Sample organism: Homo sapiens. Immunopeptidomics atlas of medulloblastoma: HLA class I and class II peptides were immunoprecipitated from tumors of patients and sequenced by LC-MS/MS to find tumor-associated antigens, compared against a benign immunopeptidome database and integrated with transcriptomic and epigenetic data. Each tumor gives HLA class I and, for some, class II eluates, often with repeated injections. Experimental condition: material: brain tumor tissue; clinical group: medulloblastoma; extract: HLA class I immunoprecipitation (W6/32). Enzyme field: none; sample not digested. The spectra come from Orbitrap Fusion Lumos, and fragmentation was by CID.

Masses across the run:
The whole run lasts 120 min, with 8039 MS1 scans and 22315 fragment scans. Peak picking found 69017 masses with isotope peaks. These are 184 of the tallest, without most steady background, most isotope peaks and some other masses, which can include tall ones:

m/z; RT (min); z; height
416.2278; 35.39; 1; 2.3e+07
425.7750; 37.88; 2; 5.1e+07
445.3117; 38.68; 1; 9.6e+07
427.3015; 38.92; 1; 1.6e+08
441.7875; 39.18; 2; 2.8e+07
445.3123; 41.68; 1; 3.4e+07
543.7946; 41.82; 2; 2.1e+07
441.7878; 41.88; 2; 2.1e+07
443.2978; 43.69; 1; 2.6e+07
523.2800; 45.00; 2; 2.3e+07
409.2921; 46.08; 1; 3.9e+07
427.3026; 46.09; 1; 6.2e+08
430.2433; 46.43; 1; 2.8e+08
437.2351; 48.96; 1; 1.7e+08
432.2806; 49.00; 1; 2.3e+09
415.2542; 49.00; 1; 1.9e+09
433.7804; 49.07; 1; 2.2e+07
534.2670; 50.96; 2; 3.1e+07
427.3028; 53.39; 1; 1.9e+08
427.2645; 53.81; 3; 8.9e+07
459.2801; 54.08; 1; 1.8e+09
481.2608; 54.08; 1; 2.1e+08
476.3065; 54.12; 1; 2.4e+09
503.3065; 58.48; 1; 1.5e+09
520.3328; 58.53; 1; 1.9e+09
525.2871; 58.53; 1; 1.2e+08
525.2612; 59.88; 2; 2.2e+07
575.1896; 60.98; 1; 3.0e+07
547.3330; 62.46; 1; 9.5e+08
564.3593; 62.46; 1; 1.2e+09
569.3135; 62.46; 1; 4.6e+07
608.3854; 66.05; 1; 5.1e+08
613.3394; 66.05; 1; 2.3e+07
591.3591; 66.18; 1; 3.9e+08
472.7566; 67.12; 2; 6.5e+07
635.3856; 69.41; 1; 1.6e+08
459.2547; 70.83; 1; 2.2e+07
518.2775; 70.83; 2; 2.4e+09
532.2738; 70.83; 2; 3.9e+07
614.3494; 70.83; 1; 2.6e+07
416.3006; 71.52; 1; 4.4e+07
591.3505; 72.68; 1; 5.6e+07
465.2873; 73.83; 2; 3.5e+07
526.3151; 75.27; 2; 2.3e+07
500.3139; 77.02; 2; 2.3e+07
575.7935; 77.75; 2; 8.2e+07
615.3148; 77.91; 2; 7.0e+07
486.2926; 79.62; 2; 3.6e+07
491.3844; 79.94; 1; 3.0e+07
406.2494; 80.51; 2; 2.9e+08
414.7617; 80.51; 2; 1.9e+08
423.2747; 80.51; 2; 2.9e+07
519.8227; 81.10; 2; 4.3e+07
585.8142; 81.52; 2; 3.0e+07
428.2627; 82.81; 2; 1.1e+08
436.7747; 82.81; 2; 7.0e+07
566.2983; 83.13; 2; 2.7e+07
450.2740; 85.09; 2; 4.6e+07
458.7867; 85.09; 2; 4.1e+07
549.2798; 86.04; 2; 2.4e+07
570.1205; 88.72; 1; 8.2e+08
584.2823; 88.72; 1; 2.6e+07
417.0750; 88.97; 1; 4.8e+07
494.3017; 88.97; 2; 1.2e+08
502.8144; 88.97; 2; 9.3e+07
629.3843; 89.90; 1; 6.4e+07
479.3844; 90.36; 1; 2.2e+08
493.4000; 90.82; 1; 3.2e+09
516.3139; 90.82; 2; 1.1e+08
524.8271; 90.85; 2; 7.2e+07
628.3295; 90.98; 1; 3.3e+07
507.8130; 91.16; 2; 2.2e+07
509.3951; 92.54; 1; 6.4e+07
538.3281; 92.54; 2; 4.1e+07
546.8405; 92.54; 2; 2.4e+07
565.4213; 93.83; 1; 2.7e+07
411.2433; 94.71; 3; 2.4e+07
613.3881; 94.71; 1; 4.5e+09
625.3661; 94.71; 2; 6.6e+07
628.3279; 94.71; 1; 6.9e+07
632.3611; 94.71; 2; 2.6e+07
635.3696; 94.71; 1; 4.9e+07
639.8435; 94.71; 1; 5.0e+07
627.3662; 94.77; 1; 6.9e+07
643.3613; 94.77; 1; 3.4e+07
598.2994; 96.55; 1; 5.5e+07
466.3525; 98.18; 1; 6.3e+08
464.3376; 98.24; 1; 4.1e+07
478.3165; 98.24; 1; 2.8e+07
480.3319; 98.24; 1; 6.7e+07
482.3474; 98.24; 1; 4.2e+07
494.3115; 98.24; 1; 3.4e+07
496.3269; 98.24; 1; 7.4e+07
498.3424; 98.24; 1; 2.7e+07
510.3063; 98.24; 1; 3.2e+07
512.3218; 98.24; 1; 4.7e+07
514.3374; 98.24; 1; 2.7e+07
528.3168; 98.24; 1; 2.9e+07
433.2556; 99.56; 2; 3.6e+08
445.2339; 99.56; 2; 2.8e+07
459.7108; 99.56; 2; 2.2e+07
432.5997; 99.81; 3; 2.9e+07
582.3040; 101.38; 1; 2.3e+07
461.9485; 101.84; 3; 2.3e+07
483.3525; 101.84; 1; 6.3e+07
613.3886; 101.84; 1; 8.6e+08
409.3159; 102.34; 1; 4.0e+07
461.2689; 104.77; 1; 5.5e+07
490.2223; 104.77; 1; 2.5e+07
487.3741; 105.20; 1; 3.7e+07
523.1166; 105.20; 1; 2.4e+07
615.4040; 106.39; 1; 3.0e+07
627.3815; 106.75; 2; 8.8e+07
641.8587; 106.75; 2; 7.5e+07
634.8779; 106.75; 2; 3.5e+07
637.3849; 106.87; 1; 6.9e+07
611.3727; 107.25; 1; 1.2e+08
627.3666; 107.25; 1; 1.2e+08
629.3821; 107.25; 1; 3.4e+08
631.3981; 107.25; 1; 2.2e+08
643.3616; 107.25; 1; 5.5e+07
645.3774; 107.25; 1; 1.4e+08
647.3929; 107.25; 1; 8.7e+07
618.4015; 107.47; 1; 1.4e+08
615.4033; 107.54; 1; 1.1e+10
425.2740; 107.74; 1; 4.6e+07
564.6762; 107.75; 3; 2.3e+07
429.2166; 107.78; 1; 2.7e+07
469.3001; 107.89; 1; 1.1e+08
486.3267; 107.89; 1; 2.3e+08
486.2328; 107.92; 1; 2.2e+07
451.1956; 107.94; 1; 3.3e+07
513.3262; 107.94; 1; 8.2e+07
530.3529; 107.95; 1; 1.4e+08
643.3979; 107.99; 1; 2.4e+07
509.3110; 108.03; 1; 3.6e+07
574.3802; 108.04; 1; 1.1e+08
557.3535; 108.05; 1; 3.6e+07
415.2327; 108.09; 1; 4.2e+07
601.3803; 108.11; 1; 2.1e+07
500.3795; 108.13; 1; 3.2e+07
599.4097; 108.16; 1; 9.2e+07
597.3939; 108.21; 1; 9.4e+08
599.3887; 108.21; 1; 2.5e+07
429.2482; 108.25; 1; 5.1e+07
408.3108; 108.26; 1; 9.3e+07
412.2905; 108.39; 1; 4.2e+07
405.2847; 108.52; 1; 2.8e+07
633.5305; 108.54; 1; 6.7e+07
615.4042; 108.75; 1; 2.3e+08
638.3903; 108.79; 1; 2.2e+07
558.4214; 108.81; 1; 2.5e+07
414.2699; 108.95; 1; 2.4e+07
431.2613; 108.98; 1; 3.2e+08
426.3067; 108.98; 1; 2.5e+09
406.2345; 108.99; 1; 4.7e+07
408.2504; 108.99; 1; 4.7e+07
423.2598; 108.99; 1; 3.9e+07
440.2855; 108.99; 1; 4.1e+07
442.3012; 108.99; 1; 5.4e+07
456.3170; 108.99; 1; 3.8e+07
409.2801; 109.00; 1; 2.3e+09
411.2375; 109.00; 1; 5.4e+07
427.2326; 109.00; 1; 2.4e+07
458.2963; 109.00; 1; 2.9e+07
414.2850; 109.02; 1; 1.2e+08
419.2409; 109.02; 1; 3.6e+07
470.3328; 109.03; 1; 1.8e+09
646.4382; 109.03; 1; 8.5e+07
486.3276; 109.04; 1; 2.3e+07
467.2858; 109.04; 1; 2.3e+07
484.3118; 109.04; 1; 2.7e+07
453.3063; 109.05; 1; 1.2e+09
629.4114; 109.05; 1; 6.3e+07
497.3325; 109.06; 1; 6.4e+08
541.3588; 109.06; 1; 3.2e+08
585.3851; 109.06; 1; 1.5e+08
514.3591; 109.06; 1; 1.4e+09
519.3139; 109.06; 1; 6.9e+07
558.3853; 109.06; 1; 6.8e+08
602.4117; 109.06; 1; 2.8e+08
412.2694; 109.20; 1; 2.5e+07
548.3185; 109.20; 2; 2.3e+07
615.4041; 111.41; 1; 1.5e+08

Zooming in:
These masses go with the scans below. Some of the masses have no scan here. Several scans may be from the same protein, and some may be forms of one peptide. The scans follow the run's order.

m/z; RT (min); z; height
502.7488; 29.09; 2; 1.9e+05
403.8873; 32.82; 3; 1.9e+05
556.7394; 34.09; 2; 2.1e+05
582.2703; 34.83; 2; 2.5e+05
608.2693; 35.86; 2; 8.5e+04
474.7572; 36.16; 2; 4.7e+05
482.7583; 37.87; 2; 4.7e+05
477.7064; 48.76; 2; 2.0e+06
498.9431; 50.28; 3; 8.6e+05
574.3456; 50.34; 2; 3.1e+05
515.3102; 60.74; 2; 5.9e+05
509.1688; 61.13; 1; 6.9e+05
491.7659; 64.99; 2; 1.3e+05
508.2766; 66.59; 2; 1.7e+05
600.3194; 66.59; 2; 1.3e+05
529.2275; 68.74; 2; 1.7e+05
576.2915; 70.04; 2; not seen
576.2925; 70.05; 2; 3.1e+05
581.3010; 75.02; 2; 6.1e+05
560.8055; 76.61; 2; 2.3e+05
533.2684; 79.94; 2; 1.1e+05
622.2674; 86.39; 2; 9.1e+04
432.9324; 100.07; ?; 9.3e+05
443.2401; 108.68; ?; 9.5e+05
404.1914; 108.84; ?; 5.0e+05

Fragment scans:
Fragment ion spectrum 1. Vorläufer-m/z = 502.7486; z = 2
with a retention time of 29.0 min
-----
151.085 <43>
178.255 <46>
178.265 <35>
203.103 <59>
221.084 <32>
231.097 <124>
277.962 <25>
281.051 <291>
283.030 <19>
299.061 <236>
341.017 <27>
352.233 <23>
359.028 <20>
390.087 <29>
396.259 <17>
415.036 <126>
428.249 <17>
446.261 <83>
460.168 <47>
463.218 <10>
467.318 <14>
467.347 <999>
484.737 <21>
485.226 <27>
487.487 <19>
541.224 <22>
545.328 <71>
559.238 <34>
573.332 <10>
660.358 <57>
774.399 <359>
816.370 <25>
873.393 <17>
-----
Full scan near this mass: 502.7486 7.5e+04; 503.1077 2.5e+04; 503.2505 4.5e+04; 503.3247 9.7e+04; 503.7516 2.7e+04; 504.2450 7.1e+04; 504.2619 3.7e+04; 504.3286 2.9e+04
Peak annotations:
y4	446.26
y5	545.33
y6	660.36
y7	774.40
b2	231.10
b4	460.17
b5	559.24
b7	816.37
b8	873.39
y4-H2O	428.25
b5-H2O	541.22
a2	203.10
Candidate: TENDVKEGL
Estimated confidence: high, 90%
Could also be: TENDVELKG (very low, 10%)
More than one sequence is compatible with the scan.
From: ATPase WRNIP1 (WRNIP1, Q96S55)

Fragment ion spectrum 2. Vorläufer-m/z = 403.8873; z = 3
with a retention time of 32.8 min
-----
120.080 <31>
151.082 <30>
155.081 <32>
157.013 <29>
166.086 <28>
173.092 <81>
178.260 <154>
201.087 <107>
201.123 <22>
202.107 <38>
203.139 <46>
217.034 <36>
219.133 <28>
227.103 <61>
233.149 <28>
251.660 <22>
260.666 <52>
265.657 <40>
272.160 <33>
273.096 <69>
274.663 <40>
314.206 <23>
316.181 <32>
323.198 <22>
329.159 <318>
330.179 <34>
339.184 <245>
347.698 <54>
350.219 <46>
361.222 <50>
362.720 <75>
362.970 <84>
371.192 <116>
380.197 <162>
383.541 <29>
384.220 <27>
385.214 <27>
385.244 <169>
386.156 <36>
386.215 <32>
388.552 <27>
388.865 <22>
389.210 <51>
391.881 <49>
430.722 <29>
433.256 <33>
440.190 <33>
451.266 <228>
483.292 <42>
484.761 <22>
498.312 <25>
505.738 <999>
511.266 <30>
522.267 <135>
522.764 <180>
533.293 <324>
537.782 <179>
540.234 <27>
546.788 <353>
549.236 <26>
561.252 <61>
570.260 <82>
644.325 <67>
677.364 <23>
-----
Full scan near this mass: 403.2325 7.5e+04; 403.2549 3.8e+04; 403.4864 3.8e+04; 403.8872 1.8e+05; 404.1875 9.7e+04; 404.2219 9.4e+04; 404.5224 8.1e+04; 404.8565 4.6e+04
Peak annotations:
y5	533.29
y7 2+	380.20
y8 2+	430.72
b3	350.22
b4	451.27
b5 2+	274.66
b6	677.36
b6 2+	339.18
b9 2+	511.27
b10 2+	546.79
y6-H2O	644.33
y7-H2O 2+	371.19
b4-H2O	433.26
b5-H2O 2+	265.66
b6-H2O 2+	330.18
b10-H2O 2+	537.78
Candidate: VHLTPEEKSAV
Estimated confidence: very high, 99%
From: Hemoglobin subunit beta (HBB, P68871) (or a close relative)

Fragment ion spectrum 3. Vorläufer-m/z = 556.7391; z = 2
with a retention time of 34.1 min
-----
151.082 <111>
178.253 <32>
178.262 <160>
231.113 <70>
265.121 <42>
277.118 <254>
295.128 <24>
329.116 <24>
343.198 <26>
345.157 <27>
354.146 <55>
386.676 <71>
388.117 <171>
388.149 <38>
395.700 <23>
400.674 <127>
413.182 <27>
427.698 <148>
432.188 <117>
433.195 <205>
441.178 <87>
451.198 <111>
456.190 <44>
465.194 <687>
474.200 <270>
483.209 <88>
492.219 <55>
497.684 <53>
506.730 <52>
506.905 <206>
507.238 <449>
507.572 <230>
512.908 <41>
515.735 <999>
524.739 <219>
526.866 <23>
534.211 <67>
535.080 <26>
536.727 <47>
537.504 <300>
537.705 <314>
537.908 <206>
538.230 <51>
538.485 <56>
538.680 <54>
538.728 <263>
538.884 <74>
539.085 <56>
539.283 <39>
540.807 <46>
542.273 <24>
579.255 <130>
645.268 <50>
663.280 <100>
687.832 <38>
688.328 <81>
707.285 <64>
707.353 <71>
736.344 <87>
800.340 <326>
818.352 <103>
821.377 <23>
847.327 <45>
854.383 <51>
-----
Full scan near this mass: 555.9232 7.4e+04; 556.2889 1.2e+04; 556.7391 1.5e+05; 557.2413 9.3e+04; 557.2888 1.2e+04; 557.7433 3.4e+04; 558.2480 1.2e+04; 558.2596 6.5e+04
Peak annotations:
y2	295.13
y3	432.19
y4	579.26
y5	707.35
y6	854.38
y6 2+	427.70
y7 2+	492.22
b6	818.35
b7 2+	474.20
y2-H2O	277.12
y6-CH4SO 2+	395.70
y7-H2O 2+	483.21
b3-H2O	388.12
b5-H2O	663.28
b6-H2O	800.34
b6-H2O 2+	400.67
b7-H2O 2+	465.19
precursor-CH4SO 2+	524.74
KFHE internal	542.27
Candidate: EEM(ox)KFHEF
Estimated confidence: very high, 99%
From: Hypoxia-inducible factor 1-alpha inhibitor (HIF1AN, Q9NWT6)

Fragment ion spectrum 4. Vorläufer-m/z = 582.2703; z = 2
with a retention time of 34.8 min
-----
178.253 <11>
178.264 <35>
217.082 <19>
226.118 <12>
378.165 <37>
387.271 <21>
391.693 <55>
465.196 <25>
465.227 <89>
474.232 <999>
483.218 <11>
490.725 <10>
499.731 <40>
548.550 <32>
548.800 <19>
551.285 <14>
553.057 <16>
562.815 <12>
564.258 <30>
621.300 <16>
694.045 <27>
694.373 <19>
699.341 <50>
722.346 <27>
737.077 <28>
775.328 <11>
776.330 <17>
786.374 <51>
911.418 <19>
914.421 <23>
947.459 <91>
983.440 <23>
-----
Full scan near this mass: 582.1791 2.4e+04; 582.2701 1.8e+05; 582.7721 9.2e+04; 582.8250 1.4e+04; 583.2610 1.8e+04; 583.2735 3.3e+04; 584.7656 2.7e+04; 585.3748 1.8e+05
Peak annotations:
y3	378.17
y4	465.20
y5	621.30
y6	722.35
y8	947.46
y8 2+	474.23
b2	217.08
b6	699.34
b7	786.37
b9 2+	499.73
y8-H2O 2+	465.23
b9-H2O 2+	490.73
PQ internal	226.12
Candidate: SEPQTRSPDF
Estimated confidence: very high, 99%
From: Sodium/potassium-transporting ATPase subunit alpha-1 (ATP1A1, P05023)

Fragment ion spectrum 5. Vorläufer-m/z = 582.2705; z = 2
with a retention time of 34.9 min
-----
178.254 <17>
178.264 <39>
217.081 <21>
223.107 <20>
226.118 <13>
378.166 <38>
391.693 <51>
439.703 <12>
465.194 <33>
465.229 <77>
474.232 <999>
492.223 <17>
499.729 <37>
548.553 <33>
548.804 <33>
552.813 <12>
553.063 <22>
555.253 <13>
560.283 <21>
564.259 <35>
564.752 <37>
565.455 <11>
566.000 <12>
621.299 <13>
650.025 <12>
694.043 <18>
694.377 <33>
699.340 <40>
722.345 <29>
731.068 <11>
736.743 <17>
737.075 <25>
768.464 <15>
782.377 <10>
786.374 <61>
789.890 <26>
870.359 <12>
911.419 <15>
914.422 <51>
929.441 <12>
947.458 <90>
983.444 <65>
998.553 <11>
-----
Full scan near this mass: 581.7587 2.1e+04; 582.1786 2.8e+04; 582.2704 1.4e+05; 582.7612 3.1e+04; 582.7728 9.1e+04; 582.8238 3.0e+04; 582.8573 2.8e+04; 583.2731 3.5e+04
The same precursor as scan 4 and at about the same time. Recurring here: scan 4's b7, b9 2+, y3, y4, y5, y6, y8 and y8 2+.
Peak annotations:
y3	378.17
y4	465.19
y5	621.30
y6	722.35
y8	947.46
y8 2+	474.23
b2	217.08
b6	699.34
b7	786.37
b9 2+	499.73
y8-H2O	929.44
y8-H2O 2+	465.23
PQ internal	226.12
Candidate: SEPQTRSPDF
Estimated confidence: very high, 99%
From: Sodium/potassium-transporting ATPase subunit alpha-1 (ATP1A1, P05023)

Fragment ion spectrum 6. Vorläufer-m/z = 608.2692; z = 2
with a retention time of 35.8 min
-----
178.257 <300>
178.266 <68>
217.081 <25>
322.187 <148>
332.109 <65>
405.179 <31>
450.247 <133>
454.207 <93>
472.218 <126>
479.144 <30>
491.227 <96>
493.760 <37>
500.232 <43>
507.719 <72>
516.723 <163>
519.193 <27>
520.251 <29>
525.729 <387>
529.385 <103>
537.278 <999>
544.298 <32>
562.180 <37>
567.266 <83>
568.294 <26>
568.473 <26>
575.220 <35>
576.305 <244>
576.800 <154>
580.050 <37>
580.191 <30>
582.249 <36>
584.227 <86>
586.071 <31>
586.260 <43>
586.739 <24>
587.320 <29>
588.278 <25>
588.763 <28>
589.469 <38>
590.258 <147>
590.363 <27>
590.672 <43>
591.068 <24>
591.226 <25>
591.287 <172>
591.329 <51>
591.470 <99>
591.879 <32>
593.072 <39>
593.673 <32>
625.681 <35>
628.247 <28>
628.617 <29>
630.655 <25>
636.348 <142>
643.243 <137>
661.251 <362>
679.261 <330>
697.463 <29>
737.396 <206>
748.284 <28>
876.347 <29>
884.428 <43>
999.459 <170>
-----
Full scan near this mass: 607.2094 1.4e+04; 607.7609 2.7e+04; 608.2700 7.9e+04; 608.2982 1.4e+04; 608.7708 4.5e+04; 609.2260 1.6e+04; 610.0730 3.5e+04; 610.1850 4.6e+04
Peak annotations:
y2	322.19
y3	450.25
y4	537.28
y5	636.35
y6	737.40
y7	884.43
y8	999.46
y8 2+	500.23
b2	217.08
b3	332.11
b4	479.14
b5	580.19
b6	679.26
b9 2+	525.73
y4-NH3	520.25
y8-H2O 2+	491.23
b5-H2O	562.18
b6-H2O	661.25
b7-H2O	748.28
b8-H2O	876.35
b9-H2O 2+	516.72
Candidate: SEDM(ox)TVSQRF
Estimated confidence: very high, 99%
From: Extended synaptotagmin-2 (ESYT2, A0FGR8)

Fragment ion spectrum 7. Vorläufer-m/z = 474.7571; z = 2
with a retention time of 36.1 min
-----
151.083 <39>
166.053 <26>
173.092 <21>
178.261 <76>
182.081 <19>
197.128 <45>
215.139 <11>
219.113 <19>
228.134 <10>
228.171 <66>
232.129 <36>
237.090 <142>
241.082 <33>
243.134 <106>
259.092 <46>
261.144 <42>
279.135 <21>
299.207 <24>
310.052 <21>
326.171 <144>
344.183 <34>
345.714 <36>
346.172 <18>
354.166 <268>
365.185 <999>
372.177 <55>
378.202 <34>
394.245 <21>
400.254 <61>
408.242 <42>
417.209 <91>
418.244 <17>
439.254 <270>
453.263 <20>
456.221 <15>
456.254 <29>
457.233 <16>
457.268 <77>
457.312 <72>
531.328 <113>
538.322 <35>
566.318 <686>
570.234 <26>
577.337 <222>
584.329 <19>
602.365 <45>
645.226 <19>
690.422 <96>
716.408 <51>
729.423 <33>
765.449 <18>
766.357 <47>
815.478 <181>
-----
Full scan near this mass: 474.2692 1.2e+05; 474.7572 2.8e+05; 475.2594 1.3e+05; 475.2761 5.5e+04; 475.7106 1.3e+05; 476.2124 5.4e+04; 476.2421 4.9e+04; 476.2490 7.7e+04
Peak annotations:
y1	166.05
y2	237.09
y3	365.19
y5	577.34
y6	690.42
y6 2+	345.71
b2	259.09
b3	372.18
b5	584.33
y2-CH4SO	173.09
y4-CH4SO	400.25
b2-H2O	241.08
b3-H2O	354.17
b5-H2O	566.32
b7-H2O	765.45
a3	344.18
EI-CO internal	215.14
VK internal	228.17
EI internal	243.13
VKA internal	299.21
Candidate: EEIIVKAM(ox)
Estimated confidence: very high, 99%
From: Vacuolar fusion protein CCZ1 homolog (CCZ1, P86791)

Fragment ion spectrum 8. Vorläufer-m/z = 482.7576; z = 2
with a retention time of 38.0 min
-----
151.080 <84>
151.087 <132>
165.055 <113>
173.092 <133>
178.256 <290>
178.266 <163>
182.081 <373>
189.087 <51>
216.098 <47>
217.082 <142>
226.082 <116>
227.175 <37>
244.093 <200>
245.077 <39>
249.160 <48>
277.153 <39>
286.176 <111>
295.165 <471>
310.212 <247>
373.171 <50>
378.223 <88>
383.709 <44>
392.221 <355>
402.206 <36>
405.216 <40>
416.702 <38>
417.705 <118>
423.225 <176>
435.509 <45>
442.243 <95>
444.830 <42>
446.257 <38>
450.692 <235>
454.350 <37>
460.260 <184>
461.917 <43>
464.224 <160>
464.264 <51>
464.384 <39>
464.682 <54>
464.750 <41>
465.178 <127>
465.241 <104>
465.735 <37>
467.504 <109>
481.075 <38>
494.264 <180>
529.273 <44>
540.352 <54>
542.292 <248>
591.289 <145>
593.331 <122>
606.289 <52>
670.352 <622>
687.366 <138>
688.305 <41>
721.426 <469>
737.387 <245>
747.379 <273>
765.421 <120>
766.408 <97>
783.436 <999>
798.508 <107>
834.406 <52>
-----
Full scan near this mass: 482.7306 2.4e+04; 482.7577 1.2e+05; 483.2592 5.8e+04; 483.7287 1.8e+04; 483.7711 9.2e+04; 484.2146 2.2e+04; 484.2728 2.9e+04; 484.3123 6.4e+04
Peak annotations:
y1	182.08
y2	295.17
y3	423.23
y4	494.26
y5	593.33
y6	721.43
b2	244.09
b5	542.29
b6	670.35
b7	783.44
b7 2+	392.22
y2-H2O	277.15
y3-H2O	405.22
b2-H2O	226.08
b7-H2O	765.42
b7-NH3	766.41
b7-NH3 2+	383.71
a2	216.10
Candidate: NEKVAQLY
Estimated confidence: very high, 99%
From: Lanosterol 14-alpha demethylase (CYP51A1, Q16850)

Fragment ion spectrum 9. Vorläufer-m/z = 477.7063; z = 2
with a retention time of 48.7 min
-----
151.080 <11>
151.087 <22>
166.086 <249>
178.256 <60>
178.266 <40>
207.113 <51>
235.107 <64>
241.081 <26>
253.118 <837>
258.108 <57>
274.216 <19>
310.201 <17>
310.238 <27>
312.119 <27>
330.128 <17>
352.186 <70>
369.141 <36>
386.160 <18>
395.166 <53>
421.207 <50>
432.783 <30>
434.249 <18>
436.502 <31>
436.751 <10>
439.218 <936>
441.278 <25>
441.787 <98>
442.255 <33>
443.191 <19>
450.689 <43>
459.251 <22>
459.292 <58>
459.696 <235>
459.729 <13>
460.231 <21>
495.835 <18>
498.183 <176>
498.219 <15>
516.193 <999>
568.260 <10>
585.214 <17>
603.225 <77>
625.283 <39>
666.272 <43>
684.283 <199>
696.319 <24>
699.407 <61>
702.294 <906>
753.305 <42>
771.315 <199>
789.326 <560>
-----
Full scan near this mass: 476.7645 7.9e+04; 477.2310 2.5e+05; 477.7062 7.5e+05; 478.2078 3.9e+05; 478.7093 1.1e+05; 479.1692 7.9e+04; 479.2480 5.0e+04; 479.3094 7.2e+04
Peak annotations:
y1	166.09
y2	253.12
y3	352.19
y4	439.22
y5	568.26
y6	625.28
y7	696.32
b3	330.13
b5	516.19
b6	603.23
b7	702.29
b8	789.33
y2-H2O	235.11
y4-H2O	421.21
b2-H2O	241.08
b3-H2O	312.12
b4-H2O	369.14
b5-H2O	498.18
b6-H2O	585.21
b7-H2O	684.28
b8-H2O	771.32
EAG internal	258.11
Candidate: EEAGESVSF
Estimated confidence: very high, 99%
From: Integrin alpha-IIb (ITGA2B, P08514)

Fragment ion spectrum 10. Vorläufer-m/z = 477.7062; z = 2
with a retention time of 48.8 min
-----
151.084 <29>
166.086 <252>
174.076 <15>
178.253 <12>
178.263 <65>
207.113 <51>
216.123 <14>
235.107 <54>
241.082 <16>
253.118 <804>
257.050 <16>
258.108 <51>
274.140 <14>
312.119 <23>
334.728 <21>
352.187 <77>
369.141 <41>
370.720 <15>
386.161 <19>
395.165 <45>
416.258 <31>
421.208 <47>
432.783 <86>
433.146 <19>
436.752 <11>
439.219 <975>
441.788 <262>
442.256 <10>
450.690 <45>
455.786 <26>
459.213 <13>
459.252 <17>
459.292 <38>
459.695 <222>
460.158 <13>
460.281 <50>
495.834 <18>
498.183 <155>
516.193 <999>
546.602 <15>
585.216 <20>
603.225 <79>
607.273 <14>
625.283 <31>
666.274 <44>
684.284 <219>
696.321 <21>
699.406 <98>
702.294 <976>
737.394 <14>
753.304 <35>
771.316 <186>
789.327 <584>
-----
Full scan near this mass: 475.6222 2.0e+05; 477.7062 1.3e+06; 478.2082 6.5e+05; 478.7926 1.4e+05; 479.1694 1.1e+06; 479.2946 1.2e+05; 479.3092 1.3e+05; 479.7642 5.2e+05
The same precursor as scan 9 and at about the same time. Recurring here: that scan's b7, b8, y1, y2, y3, y4, y6 and y7.
Peak annotations:
y1	166.09
y2	253.12
y3	352.19
y4	439.22
y6	625.28
y7	696.32
b5	516.19
b6	603.23
b7	702.29
b8	789.33
y2-H2O	235.11
y4-H2O	421.21
y6-H2O	607.27
b2-H2O	241.08
b3-H2O	312.12
b4-H2O	369.14
b5-H2O	498.18
b6-H2O	585.22
b7-H2O	684.28
b8-H2O	771.32
EAG internal	258.11
SVS internal	274.14
Candidate: EEAGESVSF
Estimated confidence: very high, 99%
From: Integrin alpha-IIb (ITGA2B, P08514)

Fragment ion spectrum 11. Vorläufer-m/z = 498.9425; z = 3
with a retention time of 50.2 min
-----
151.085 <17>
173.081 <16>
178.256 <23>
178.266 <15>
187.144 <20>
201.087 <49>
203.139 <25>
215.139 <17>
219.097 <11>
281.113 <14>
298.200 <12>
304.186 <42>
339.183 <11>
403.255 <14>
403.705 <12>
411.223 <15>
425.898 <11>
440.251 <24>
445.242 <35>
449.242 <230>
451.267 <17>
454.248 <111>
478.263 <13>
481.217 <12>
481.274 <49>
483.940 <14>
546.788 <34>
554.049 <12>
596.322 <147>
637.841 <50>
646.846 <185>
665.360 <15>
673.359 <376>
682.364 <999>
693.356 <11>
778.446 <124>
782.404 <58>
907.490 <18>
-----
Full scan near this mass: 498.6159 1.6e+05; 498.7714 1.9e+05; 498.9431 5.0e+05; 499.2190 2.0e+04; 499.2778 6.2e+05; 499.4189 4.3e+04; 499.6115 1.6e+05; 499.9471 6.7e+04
Relative to scan 2, this peptide measures about 285.17 Da heavier. Shared peaks include scan 2's b4, b6 2+ and b10 2+.
Peak annotations:
y2	203.14
y3	304.19
y4	403.26
b4	451.27
b6 2+	339.18
b7 2+	403.71
b10 2+	546.79
b11 2+	596.32
b12 2+	646.85
b13 2+	682.36
b12-H2O 2+	637.84
b13-H2O 2+	673.36
Candidate: VHLTPEEKSAVTAL
Estimated confidence: very high, 99%
From: Hemoglobin subunit beta (HBB, P68871) (or a close relative)
Likely also present: TLAEHIIEA [z=2] - b2 215.14, y2 219.10, b6 665.36, b7 778.45, y7 782.40, b8 907.49

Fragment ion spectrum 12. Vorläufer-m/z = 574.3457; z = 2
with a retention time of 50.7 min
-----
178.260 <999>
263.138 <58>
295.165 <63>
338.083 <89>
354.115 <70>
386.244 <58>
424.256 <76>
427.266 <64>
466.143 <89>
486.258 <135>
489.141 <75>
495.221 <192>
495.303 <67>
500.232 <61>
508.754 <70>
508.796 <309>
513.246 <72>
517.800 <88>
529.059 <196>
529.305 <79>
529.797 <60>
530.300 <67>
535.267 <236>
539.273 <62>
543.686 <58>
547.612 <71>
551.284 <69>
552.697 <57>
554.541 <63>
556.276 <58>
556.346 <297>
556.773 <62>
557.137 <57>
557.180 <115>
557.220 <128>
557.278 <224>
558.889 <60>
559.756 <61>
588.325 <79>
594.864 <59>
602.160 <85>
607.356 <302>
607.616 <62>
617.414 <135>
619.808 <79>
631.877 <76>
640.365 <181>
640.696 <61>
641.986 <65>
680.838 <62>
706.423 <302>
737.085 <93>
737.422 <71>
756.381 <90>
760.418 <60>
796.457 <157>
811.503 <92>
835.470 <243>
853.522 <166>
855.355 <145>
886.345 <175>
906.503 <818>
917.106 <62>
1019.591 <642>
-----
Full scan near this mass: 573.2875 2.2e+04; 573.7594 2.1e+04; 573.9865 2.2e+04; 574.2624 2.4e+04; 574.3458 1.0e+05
Peak annotations:
y2	295.17
y5	607.36
y6	706.42
y7	835.47
y8	906.50
y9	1019.59
b8	853.52
b8 2+	427.27
b9 2+	508.80
b4-H2O	424.26
b7-NH3	737.42
Candidate: KLAEVGRVYL
Estimated confidence: very high, 99%
From: Integrin alpha-IIb (ITGA2B, P08514)

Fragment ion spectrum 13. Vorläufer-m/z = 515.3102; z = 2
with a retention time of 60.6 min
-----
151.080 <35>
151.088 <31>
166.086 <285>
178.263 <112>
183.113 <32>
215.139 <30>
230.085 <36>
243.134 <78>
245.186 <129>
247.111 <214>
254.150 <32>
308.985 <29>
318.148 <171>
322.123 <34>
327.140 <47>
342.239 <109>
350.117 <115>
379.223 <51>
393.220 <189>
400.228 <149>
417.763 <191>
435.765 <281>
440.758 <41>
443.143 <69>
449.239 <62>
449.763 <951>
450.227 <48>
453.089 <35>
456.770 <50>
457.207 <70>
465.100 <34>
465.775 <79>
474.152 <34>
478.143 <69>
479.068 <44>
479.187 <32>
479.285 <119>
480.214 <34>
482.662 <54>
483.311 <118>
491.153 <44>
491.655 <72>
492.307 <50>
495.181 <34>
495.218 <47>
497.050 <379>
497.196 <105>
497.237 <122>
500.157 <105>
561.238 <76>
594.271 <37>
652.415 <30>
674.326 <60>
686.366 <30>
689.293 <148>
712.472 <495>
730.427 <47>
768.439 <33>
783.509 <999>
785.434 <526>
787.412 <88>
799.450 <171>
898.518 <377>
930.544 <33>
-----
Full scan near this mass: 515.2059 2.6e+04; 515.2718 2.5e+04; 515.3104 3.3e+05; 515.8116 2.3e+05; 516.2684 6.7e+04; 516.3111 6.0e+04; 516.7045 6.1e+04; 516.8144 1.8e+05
Peak annotations:
y2	245.19
y6	712.47
y7	783.51
y8	930.54
y8 2+	465.78
b2	247.11
b3	318.15
b7	785.43
b7 2+	393.22
b8	898.52
b8 2+	449.76
y8-H2O 2+	456.77
b2-CH4SO	183.11
b3-CH4SO	254.15
b8-H2O 2+	440.76
precursor-CH4SO 2+	483.31
TL internal	215.14
Candidate: VM(ox)APRTLLL
Estimated confidence: very high, 99%
From: HLA class I histocompatibility antigen, A alpha chain (HLA-A, P04439)

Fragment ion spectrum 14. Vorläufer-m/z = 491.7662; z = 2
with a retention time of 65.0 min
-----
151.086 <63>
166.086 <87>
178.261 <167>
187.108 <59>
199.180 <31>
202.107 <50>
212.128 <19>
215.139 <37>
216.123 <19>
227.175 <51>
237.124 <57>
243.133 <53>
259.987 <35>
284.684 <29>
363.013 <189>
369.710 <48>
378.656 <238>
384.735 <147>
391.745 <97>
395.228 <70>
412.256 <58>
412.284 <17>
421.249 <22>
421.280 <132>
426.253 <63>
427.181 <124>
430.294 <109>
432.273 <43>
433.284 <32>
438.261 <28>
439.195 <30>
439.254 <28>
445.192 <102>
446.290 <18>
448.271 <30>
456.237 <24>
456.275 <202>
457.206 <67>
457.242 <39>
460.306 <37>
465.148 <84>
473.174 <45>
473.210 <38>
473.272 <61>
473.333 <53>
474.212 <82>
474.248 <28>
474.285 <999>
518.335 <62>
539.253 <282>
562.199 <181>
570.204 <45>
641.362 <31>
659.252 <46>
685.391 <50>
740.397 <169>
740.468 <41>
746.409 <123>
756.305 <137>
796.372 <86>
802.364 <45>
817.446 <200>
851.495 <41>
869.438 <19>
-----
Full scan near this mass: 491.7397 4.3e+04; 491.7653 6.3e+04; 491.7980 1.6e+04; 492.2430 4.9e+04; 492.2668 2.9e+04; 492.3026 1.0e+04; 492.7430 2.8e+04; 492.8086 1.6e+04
Peak annotations:
y1	166.09
y2	237.12
y6	740.40
y7	869.44
b2	243.13
b6	746.41
b7	817.45
a2	215.14
Candidate: IEKDFIAF
Estimated confidence: low, 55%
Could also be: LEGGLLYAF (very low, 5%); something unlisted (low, 40%)
More than one sequence is compatible with the scan.
From: Caspase-1 (CASP1, P29466), if the peptide is right

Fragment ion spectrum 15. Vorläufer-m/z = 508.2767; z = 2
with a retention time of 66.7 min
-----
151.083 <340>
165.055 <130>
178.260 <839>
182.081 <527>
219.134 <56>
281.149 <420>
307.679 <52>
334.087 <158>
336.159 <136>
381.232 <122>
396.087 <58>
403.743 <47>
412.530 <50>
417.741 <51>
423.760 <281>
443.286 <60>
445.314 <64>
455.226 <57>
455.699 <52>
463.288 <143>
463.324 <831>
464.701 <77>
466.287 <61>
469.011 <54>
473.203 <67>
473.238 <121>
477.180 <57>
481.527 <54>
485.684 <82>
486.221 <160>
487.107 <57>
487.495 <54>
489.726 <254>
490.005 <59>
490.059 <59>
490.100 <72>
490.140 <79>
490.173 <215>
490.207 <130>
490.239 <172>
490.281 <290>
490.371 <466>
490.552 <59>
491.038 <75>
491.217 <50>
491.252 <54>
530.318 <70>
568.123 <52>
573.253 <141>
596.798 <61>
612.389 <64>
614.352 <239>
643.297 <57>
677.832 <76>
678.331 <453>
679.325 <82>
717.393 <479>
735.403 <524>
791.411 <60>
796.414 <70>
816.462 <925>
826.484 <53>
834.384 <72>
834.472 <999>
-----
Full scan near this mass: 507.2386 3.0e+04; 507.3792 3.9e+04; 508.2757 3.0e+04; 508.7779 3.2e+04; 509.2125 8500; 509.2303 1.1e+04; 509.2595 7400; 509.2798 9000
Peak annotations: none made
Candidate: not identified

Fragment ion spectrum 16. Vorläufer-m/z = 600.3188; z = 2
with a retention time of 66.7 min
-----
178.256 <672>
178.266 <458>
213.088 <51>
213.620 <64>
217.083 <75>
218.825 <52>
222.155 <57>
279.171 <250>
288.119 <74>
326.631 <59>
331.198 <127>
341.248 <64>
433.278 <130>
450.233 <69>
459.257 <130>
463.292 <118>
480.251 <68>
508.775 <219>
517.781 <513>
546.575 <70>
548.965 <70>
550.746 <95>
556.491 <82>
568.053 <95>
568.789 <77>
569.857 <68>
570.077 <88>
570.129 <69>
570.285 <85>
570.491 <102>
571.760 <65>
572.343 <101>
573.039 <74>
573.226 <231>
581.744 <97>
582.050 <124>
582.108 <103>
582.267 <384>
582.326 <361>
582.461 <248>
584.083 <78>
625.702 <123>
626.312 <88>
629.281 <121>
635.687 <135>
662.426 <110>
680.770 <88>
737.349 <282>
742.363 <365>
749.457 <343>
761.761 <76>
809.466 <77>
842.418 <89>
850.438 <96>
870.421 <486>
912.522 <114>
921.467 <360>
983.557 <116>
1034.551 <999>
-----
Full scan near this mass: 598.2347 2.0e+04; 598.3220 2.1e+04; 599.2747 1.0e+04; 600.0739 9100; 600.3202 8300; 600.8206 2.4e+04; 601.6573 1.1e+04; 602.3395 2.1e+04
Peak annotations:
y2	279.17
y4	463.29
y6	662.43
y7	749.46
y8	912.52
y9	983.56
b2	217.08
b3	288.12
b7	737.35
b8	850.44
b9	921.47
b10	1034.55
b10 2+	517.78
b10-H2O 2+	508.78
YSAK internal	450.23
Candidate: SEAYSAKIALF
Estimated confidence: very high, 99%
From: Dihydropyrimidine dehydrogenase [NADP(+)] (DPYD, Q12882)

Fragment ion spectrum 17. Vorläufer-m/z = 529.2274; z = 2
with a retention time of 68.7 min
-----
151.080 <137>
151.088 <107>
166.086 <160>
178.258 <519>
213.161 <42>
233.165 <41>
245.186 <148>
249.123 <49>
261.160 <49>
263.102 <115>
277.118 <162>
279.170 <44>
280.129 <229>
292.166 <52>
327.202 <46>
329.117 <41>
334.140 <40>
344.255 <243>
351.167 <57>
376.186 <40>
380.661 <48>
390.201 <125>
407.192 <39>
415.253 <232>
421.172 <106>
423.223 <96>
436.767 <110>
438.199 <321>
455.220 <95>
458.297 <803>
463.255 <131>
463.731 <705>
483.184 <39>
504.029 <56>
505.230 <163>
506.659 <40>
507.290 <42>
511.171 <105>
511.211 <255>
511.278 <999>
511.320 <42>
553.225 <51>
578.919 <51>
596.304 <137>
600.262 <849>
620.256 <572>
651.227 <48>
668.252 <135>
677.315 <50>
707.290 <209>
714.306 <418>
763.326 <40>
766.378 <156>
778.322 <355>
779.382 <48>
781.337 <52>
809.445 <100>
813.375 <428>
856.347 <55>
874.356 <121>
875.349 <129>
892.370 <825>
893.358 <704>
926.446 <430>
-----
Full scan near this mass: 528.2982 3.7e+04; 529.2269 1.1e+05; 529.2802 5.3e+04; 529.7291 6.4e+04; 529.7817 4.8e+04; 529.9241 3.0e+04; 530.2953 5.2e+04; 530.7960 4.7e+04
Peak annotations:
y1	166.09
y2	280.13
y3	351.17
y4	438.20
y5	553.23
y6	668.25
y7	781.34
b2	277.12
b3	390.20
b4	505.23
b5	620.26
b6	707.29
b7	778.32
b8	892.37
y2-NH3	263.10
y3-NH3	334.14
y4-NH3	421.17
y6-NH3	651.23
y7-H2O	763.33
y8-NH3	893.36
b8-H2O	874.36
b8-NH3	875.35
a2	249.12
Candidate: FEIDDSANF
Estimated confidence: very high, 99%
From: ER membrane protein complex subunit 10 (EMC10, Q5UCC4)

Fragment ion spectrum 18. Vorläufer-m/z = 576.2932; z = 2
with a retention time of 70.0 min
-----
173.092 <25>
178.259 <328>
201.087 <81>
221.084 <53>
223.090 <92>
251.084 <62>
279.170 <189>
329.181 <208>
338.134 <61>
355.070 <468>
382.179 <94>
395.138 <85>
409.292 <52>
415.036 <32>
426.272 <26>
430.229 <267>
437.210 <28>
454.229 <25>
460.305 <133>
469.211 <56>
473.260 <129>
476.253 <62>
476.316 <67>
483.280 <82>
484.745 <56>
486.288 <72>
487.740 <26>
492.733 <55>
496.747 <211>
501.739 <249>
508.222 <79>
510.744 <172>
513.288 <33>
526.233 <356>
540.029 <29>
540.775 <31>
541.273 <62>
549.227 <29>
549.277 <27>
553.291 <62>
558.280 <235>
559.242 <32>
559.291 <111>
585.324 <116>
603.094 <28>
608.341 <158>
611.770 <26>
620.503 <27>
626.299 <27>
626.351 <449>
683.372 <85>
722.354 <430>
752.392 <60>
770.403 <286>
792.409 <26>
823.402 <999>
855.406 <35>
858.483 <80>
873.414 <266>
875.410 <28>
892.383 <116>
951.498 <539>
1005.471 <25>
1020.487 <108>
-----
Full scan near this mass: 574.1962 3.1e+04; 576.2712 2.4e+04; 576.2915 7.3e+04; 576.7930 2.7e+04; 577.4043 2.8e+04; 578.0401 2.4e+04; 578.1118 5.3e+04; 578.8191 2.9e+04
Peak annotations:
y2	279.17
y3	382.18
y4	469.21
y5	526.23
y7	722.35
y8	823.40
y9	951.50
y9 2+	476.25
y10 2+	540.78
b2	201.09
b3	329.18
b4	430.23
b6	626.35
b7	683.37
b8	770.40
b9	873.41
b9 2+	437.21
b10	1020.49
b10 2+	510.74
y5-H2O	508.22
b6-H2O	608.34
b8-H2O	752.39
b9-H2O	855.41
b10-H2O 2+	501.74
a2	173.09
CF-CO internal	223.09
CF internal	251.08
GSCF internal	395.14
KTPV internal	426.27
Candidate: AEKTPVGSCFL
Estimated confidence: very high, 99%
From: Integrin alpha-IIb (ITGA2B, P08514)

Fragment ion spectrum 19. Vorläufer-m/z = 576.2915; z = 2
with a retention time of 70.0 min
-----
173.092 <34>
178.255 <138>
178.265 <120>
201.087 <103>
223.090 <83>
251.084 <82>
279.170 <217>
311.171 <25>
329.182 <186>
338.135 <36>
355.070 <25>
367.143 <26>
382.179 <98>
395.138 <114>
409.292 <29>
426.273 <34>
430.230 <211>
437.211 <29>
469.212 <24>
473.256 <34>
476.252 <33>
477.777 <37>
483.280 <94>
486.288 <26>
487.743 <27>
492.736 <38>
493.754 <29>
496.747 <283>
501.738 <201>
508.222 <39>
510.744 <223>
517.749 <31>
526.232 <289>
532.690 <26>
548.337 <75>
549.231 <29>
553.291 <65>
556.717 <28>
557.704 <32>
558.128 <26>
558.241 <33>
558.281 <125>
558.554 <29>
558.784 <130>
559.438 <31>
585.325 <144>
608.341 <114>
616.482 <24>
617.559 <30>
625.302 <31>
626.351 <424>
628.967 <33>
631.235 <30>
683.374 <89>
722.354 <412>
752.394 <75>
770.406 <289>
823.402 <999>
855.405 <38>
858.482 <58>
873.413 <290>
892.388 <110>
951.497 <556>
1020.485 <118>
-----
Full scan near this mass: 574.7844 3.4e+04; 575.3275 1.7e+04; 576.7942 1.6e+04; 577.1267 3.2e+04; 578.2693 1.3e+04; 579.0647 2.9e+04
The same precursor as scan 18 and at about the same time. The peaks in common include that scan's y2, y3, y4, y5, y7, y8, y9 and y9 2+.
Peak annotations:
y2	279.17
y3	382.18
y4	469.21
y5	526.23
y6	625.30
y7	722.35
y8	823.40
y9	951.50
y9 2+	476.25
b2	201.09
b3	329.18
b4	430.23
b6	626.35
b7	683.37
b8	770.41
b9	873.41
b9 2+	437.21
b10	1020.49
b10 2+	510.74
y5-H2O	508.22
b3-H2O	311.17
b6-H2O	608.34
b8-H2O	752.39
b9-H2O	855.41
b10-H2O 2+	501.74
a2	173.09
CF-CO internal	223.09
CF internal	251.08
GSCF internal	395.14
KTPV internal	426.27
Candidate: AEKTPVGSCFL
Estimated confidence: very high, 99%
From: Integrin alpha-IIb (ITGA2B, P08514)

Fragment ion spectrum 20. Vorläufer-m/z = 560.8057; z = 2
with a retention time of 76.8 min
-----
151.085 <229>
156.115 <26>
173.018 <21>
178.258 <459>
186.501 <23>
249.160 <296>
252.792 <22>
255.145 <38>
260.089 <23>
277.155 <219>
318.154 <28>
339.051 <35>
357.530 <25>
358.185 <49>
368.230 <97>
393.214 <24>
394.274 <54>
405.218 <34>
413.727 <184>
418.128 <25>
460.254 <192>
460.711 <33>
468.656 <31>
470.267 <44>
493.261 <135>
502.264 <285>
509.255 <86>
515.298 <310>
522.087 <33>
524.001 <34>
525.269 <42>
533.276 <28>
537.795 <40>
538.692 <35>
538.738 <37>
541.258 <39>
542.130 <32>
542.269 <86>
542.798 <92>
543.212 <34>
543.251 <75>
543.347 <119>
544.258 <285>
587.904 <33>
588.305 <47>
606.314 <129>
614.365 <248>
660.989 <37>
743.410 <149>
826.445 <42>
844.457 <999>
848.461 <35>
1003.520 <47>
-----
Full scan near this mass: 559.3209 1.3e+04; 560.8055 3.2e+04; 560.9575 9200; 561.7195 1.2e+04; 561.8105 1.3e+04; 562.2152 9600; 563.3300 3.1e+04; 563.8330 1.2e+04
Peak annotations:
y2	255.15
y3	368.23
y4	515.30
y5	614.37
y6	743.41
y7	844.46
b2	277.16
b5	606.31
b8	1003.52
b8 2+	502.26
y7-H2O	826.45
y7-H2O 2+	413.73
y8-H2O 2+	470.27
b5-H2O	588.31
b7-H2O	848.46
b8-H2O 2+	493.26
a2	249.16
Candidate: YLTEVFLHV
Estimated confidence: very high, 99%
From: B-cell scaffold protein with ankyrin repeats (BANK1, Q8NDB2)

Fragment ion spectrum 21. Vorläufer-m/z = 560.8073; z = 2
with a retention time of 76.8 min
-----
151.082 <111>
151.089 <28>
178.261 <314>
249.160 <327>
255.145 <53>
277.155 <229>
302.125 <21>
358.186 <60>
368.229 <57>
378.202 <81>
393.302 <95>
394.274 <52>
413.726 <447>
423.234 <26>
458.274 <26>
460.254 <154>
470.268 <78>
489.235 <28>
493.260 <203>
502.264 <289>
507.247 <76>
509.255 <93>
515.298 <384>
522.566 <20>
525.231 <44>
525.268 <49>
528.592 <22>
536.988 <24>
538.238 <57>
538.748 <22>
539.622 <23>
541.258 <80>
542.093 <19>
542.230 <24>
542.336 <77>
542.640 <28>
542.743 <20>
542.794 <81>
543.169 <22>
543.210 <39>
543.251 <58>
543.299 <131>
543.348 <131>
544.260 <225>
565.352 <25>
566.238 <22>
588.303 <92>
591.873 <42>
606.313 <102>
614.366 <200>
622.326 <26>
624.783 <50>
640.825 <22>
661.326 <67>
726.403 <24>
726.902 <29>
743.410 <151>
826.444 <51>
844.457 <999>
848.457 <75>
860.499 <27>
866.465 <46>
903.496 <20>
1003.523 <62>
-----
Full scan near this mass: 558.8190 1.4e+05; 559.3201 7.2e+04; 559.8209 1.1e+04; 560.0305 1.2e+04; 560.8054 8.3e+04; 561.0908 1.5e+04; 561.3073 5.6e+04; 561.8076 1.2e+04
Same precursor as scan 20 and at about the same time. Recurring here: that scan's b8, b8 2+, y2, y3, y4, y5, y6 and y7.
Peak annotations:
y2	255.15
y3	368.23
y4	515.30
y5	614.37
y6	743.41
y7	844.46
b2	277.16
b3	378.20
b4	507.25
b5	606.31
b7	866.47
b8	1003.52
b8 2+	502.26
y7-H2O	826.44
y7-H2O 2+	413.73
y8-H2O 2+	470.27
b4-H2O	489.24
b5-H2O	588.30
b7-H2O	848.46
b8-H2O 2+	493.26
a2	249.16
Candidate: YLTEVFLHV
Estimated confidence: very high, 99%
From: B-cell scaffold protein with ankyrin repeats (BANK1, Q8NDB2)

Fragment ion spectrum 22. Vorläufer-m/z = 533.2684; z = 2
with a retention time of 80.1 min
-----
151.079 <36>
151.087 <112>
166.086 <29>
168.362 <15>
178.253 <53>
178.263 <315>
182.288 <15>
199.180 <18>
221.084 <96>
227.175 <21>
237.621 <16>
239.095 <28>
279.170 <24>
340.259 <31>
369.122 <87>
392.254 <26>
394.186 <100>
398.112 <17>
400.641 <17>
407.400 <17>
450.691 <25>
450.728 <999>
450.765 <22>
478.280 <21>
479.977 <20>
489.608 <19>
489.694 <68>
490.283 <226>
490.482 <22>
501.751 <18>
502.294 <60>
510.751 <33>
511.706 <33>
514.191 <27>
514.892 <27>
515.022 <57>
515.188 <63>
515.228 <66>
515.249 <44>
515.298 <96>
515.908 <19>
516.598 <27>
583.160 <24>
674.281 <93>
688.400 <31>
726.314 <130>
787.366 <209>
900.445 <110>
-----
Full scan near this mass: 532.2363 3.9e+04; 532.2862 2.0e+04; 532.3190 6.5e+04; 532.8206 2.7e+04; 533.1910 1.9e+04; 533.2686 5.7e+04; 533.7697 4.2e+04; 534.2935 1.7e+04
Peak annotations:
y1	166.09
y2	279.17
y3	392.25
y6	688.40
b6	674.28
b7	787.37
b8	900.45
Candidate: M(ox)ETPAQLLF
Estimated confidence: high, 90%
From: Immunoglobulin kappa variable 3D-20 (IGKV3D-20, A0A0C4DH25) (or a close relative)

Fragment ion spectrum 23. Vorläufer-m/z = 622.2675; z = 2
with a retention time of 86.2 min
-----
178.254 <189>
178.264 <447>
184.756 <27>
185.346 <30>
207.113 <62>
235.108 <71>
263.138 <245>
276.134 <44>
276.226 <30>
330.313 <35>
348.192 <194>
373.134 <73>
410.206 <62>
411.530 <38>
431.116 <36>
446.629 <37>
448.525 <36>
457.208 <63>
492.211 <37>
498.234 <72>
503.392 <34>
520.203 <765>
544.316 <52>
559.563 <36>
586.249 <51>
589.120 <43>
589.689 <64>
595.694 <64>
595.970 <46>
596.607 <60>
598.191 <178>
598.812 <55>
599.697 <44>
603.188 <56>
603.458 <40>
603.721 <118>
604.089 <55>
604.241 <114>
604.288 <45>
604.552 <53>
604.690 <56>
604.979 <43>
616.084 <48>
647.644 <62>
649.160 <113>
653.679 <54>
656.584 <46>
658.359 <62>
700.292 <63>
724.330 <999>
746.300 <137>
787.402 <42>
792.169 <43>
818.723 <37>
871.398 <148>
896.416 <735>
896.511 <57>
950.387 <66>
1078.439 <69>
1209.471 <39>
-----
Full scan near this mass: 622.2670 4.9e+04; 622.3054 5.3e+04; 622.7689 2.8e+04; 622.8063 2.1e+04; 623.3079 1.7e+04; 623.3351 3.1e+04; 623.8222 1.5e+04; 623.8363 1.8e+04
Peak annotations:
y4	498.23
y6	724.33
y7	871.40
b3	373.13
b4	520.20
b6	746.30
b8	950.39
b9	1078.44
y2-H2O	276.13
a4	492.21
Candidate: DEQFPEGFQF
Estimated confidence: very high, 99%
From: Sodium/potassium-transporting ATPase subunit alpha-1 (ATP1A1, P05023)

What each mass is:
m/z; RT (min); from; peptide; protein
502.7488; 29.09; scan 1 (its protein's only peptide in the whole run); TENDVKEGL; WRNIP1 (rests on one peptide)
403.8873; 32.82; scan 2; VHLTPEEKSAV; HBB (or a close relative)
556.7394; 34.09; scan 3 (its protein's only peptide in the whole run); EEM(ox)KFHEF; HIF1AN (rests on one peptide)
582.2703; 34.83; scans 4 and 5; SEPQTRSPDF; ATP1A1
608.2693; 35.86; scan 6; SEDM(ox)TVSQRF; ESYT2
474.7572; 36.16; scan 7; EEIIVKAM(ox); CCZ1
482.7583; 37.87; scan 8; NEKVAQLY; CYP51A1
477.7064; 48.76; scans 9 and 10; EEAGESVSF; ITGA2B
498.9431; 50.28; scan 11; VHLTPEEKSAVTAL; HBB (or a close relative)
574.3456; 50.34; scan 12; KLAEVGRVYL; ITGA2B
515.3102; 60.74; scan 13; VM(ox)APRTLLL; HLA-A
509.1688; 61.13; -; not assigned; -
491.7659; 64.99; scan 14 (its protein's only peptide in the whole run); IEKDFIAF (uncertain); CASP1, if the peptide is right (rests on one peptide)
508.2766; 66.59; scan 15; not assigned; -
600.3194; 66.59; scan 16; SEAYSAKIALF; DPYD
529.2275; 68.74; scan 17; FEIDDSANF; EMC10
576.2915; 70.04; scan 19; AEKTPVGSCFL; ITGA2B
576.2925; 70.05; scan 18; AEKTPVGSCFL; ITGA2B
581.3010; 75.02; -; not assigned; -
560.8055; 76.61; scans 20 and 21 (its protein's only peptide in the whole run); YLTEVFLHV; BANK1 (rests on one peptide)
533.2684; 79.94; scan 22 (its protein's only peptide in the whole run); M(ox)ETPAQLLF; IGKV3D-20 (or a close relative) (rests on one peptide)
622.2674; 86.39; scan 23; DEQFPEGFQF; ATP1A1
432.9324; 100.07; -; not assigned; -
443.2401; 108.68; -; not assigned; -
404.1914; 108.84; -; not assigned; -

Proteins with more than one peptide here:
- Scans 2 and 11: 2 peptides of Hemoglobin subunit beta (HBB, P68871). These scans cover residues 2-15 of its 147 residues.
- Scans 4, 5 and 23: 2 peptides of Sodium/potassium-transporting ATPase subunit alpha-1 (ATP1A1, P05023). These scans cover residues 222-231 and 562-571 of its 1023 residues.
- Scans 9, 10, 12, 18 and 19: 3 peptides of Integrin alpha-IIb (ITGA2B, P08514). These scans cover residues 153-163, 352-361 and 742-750 of its 1039 residues.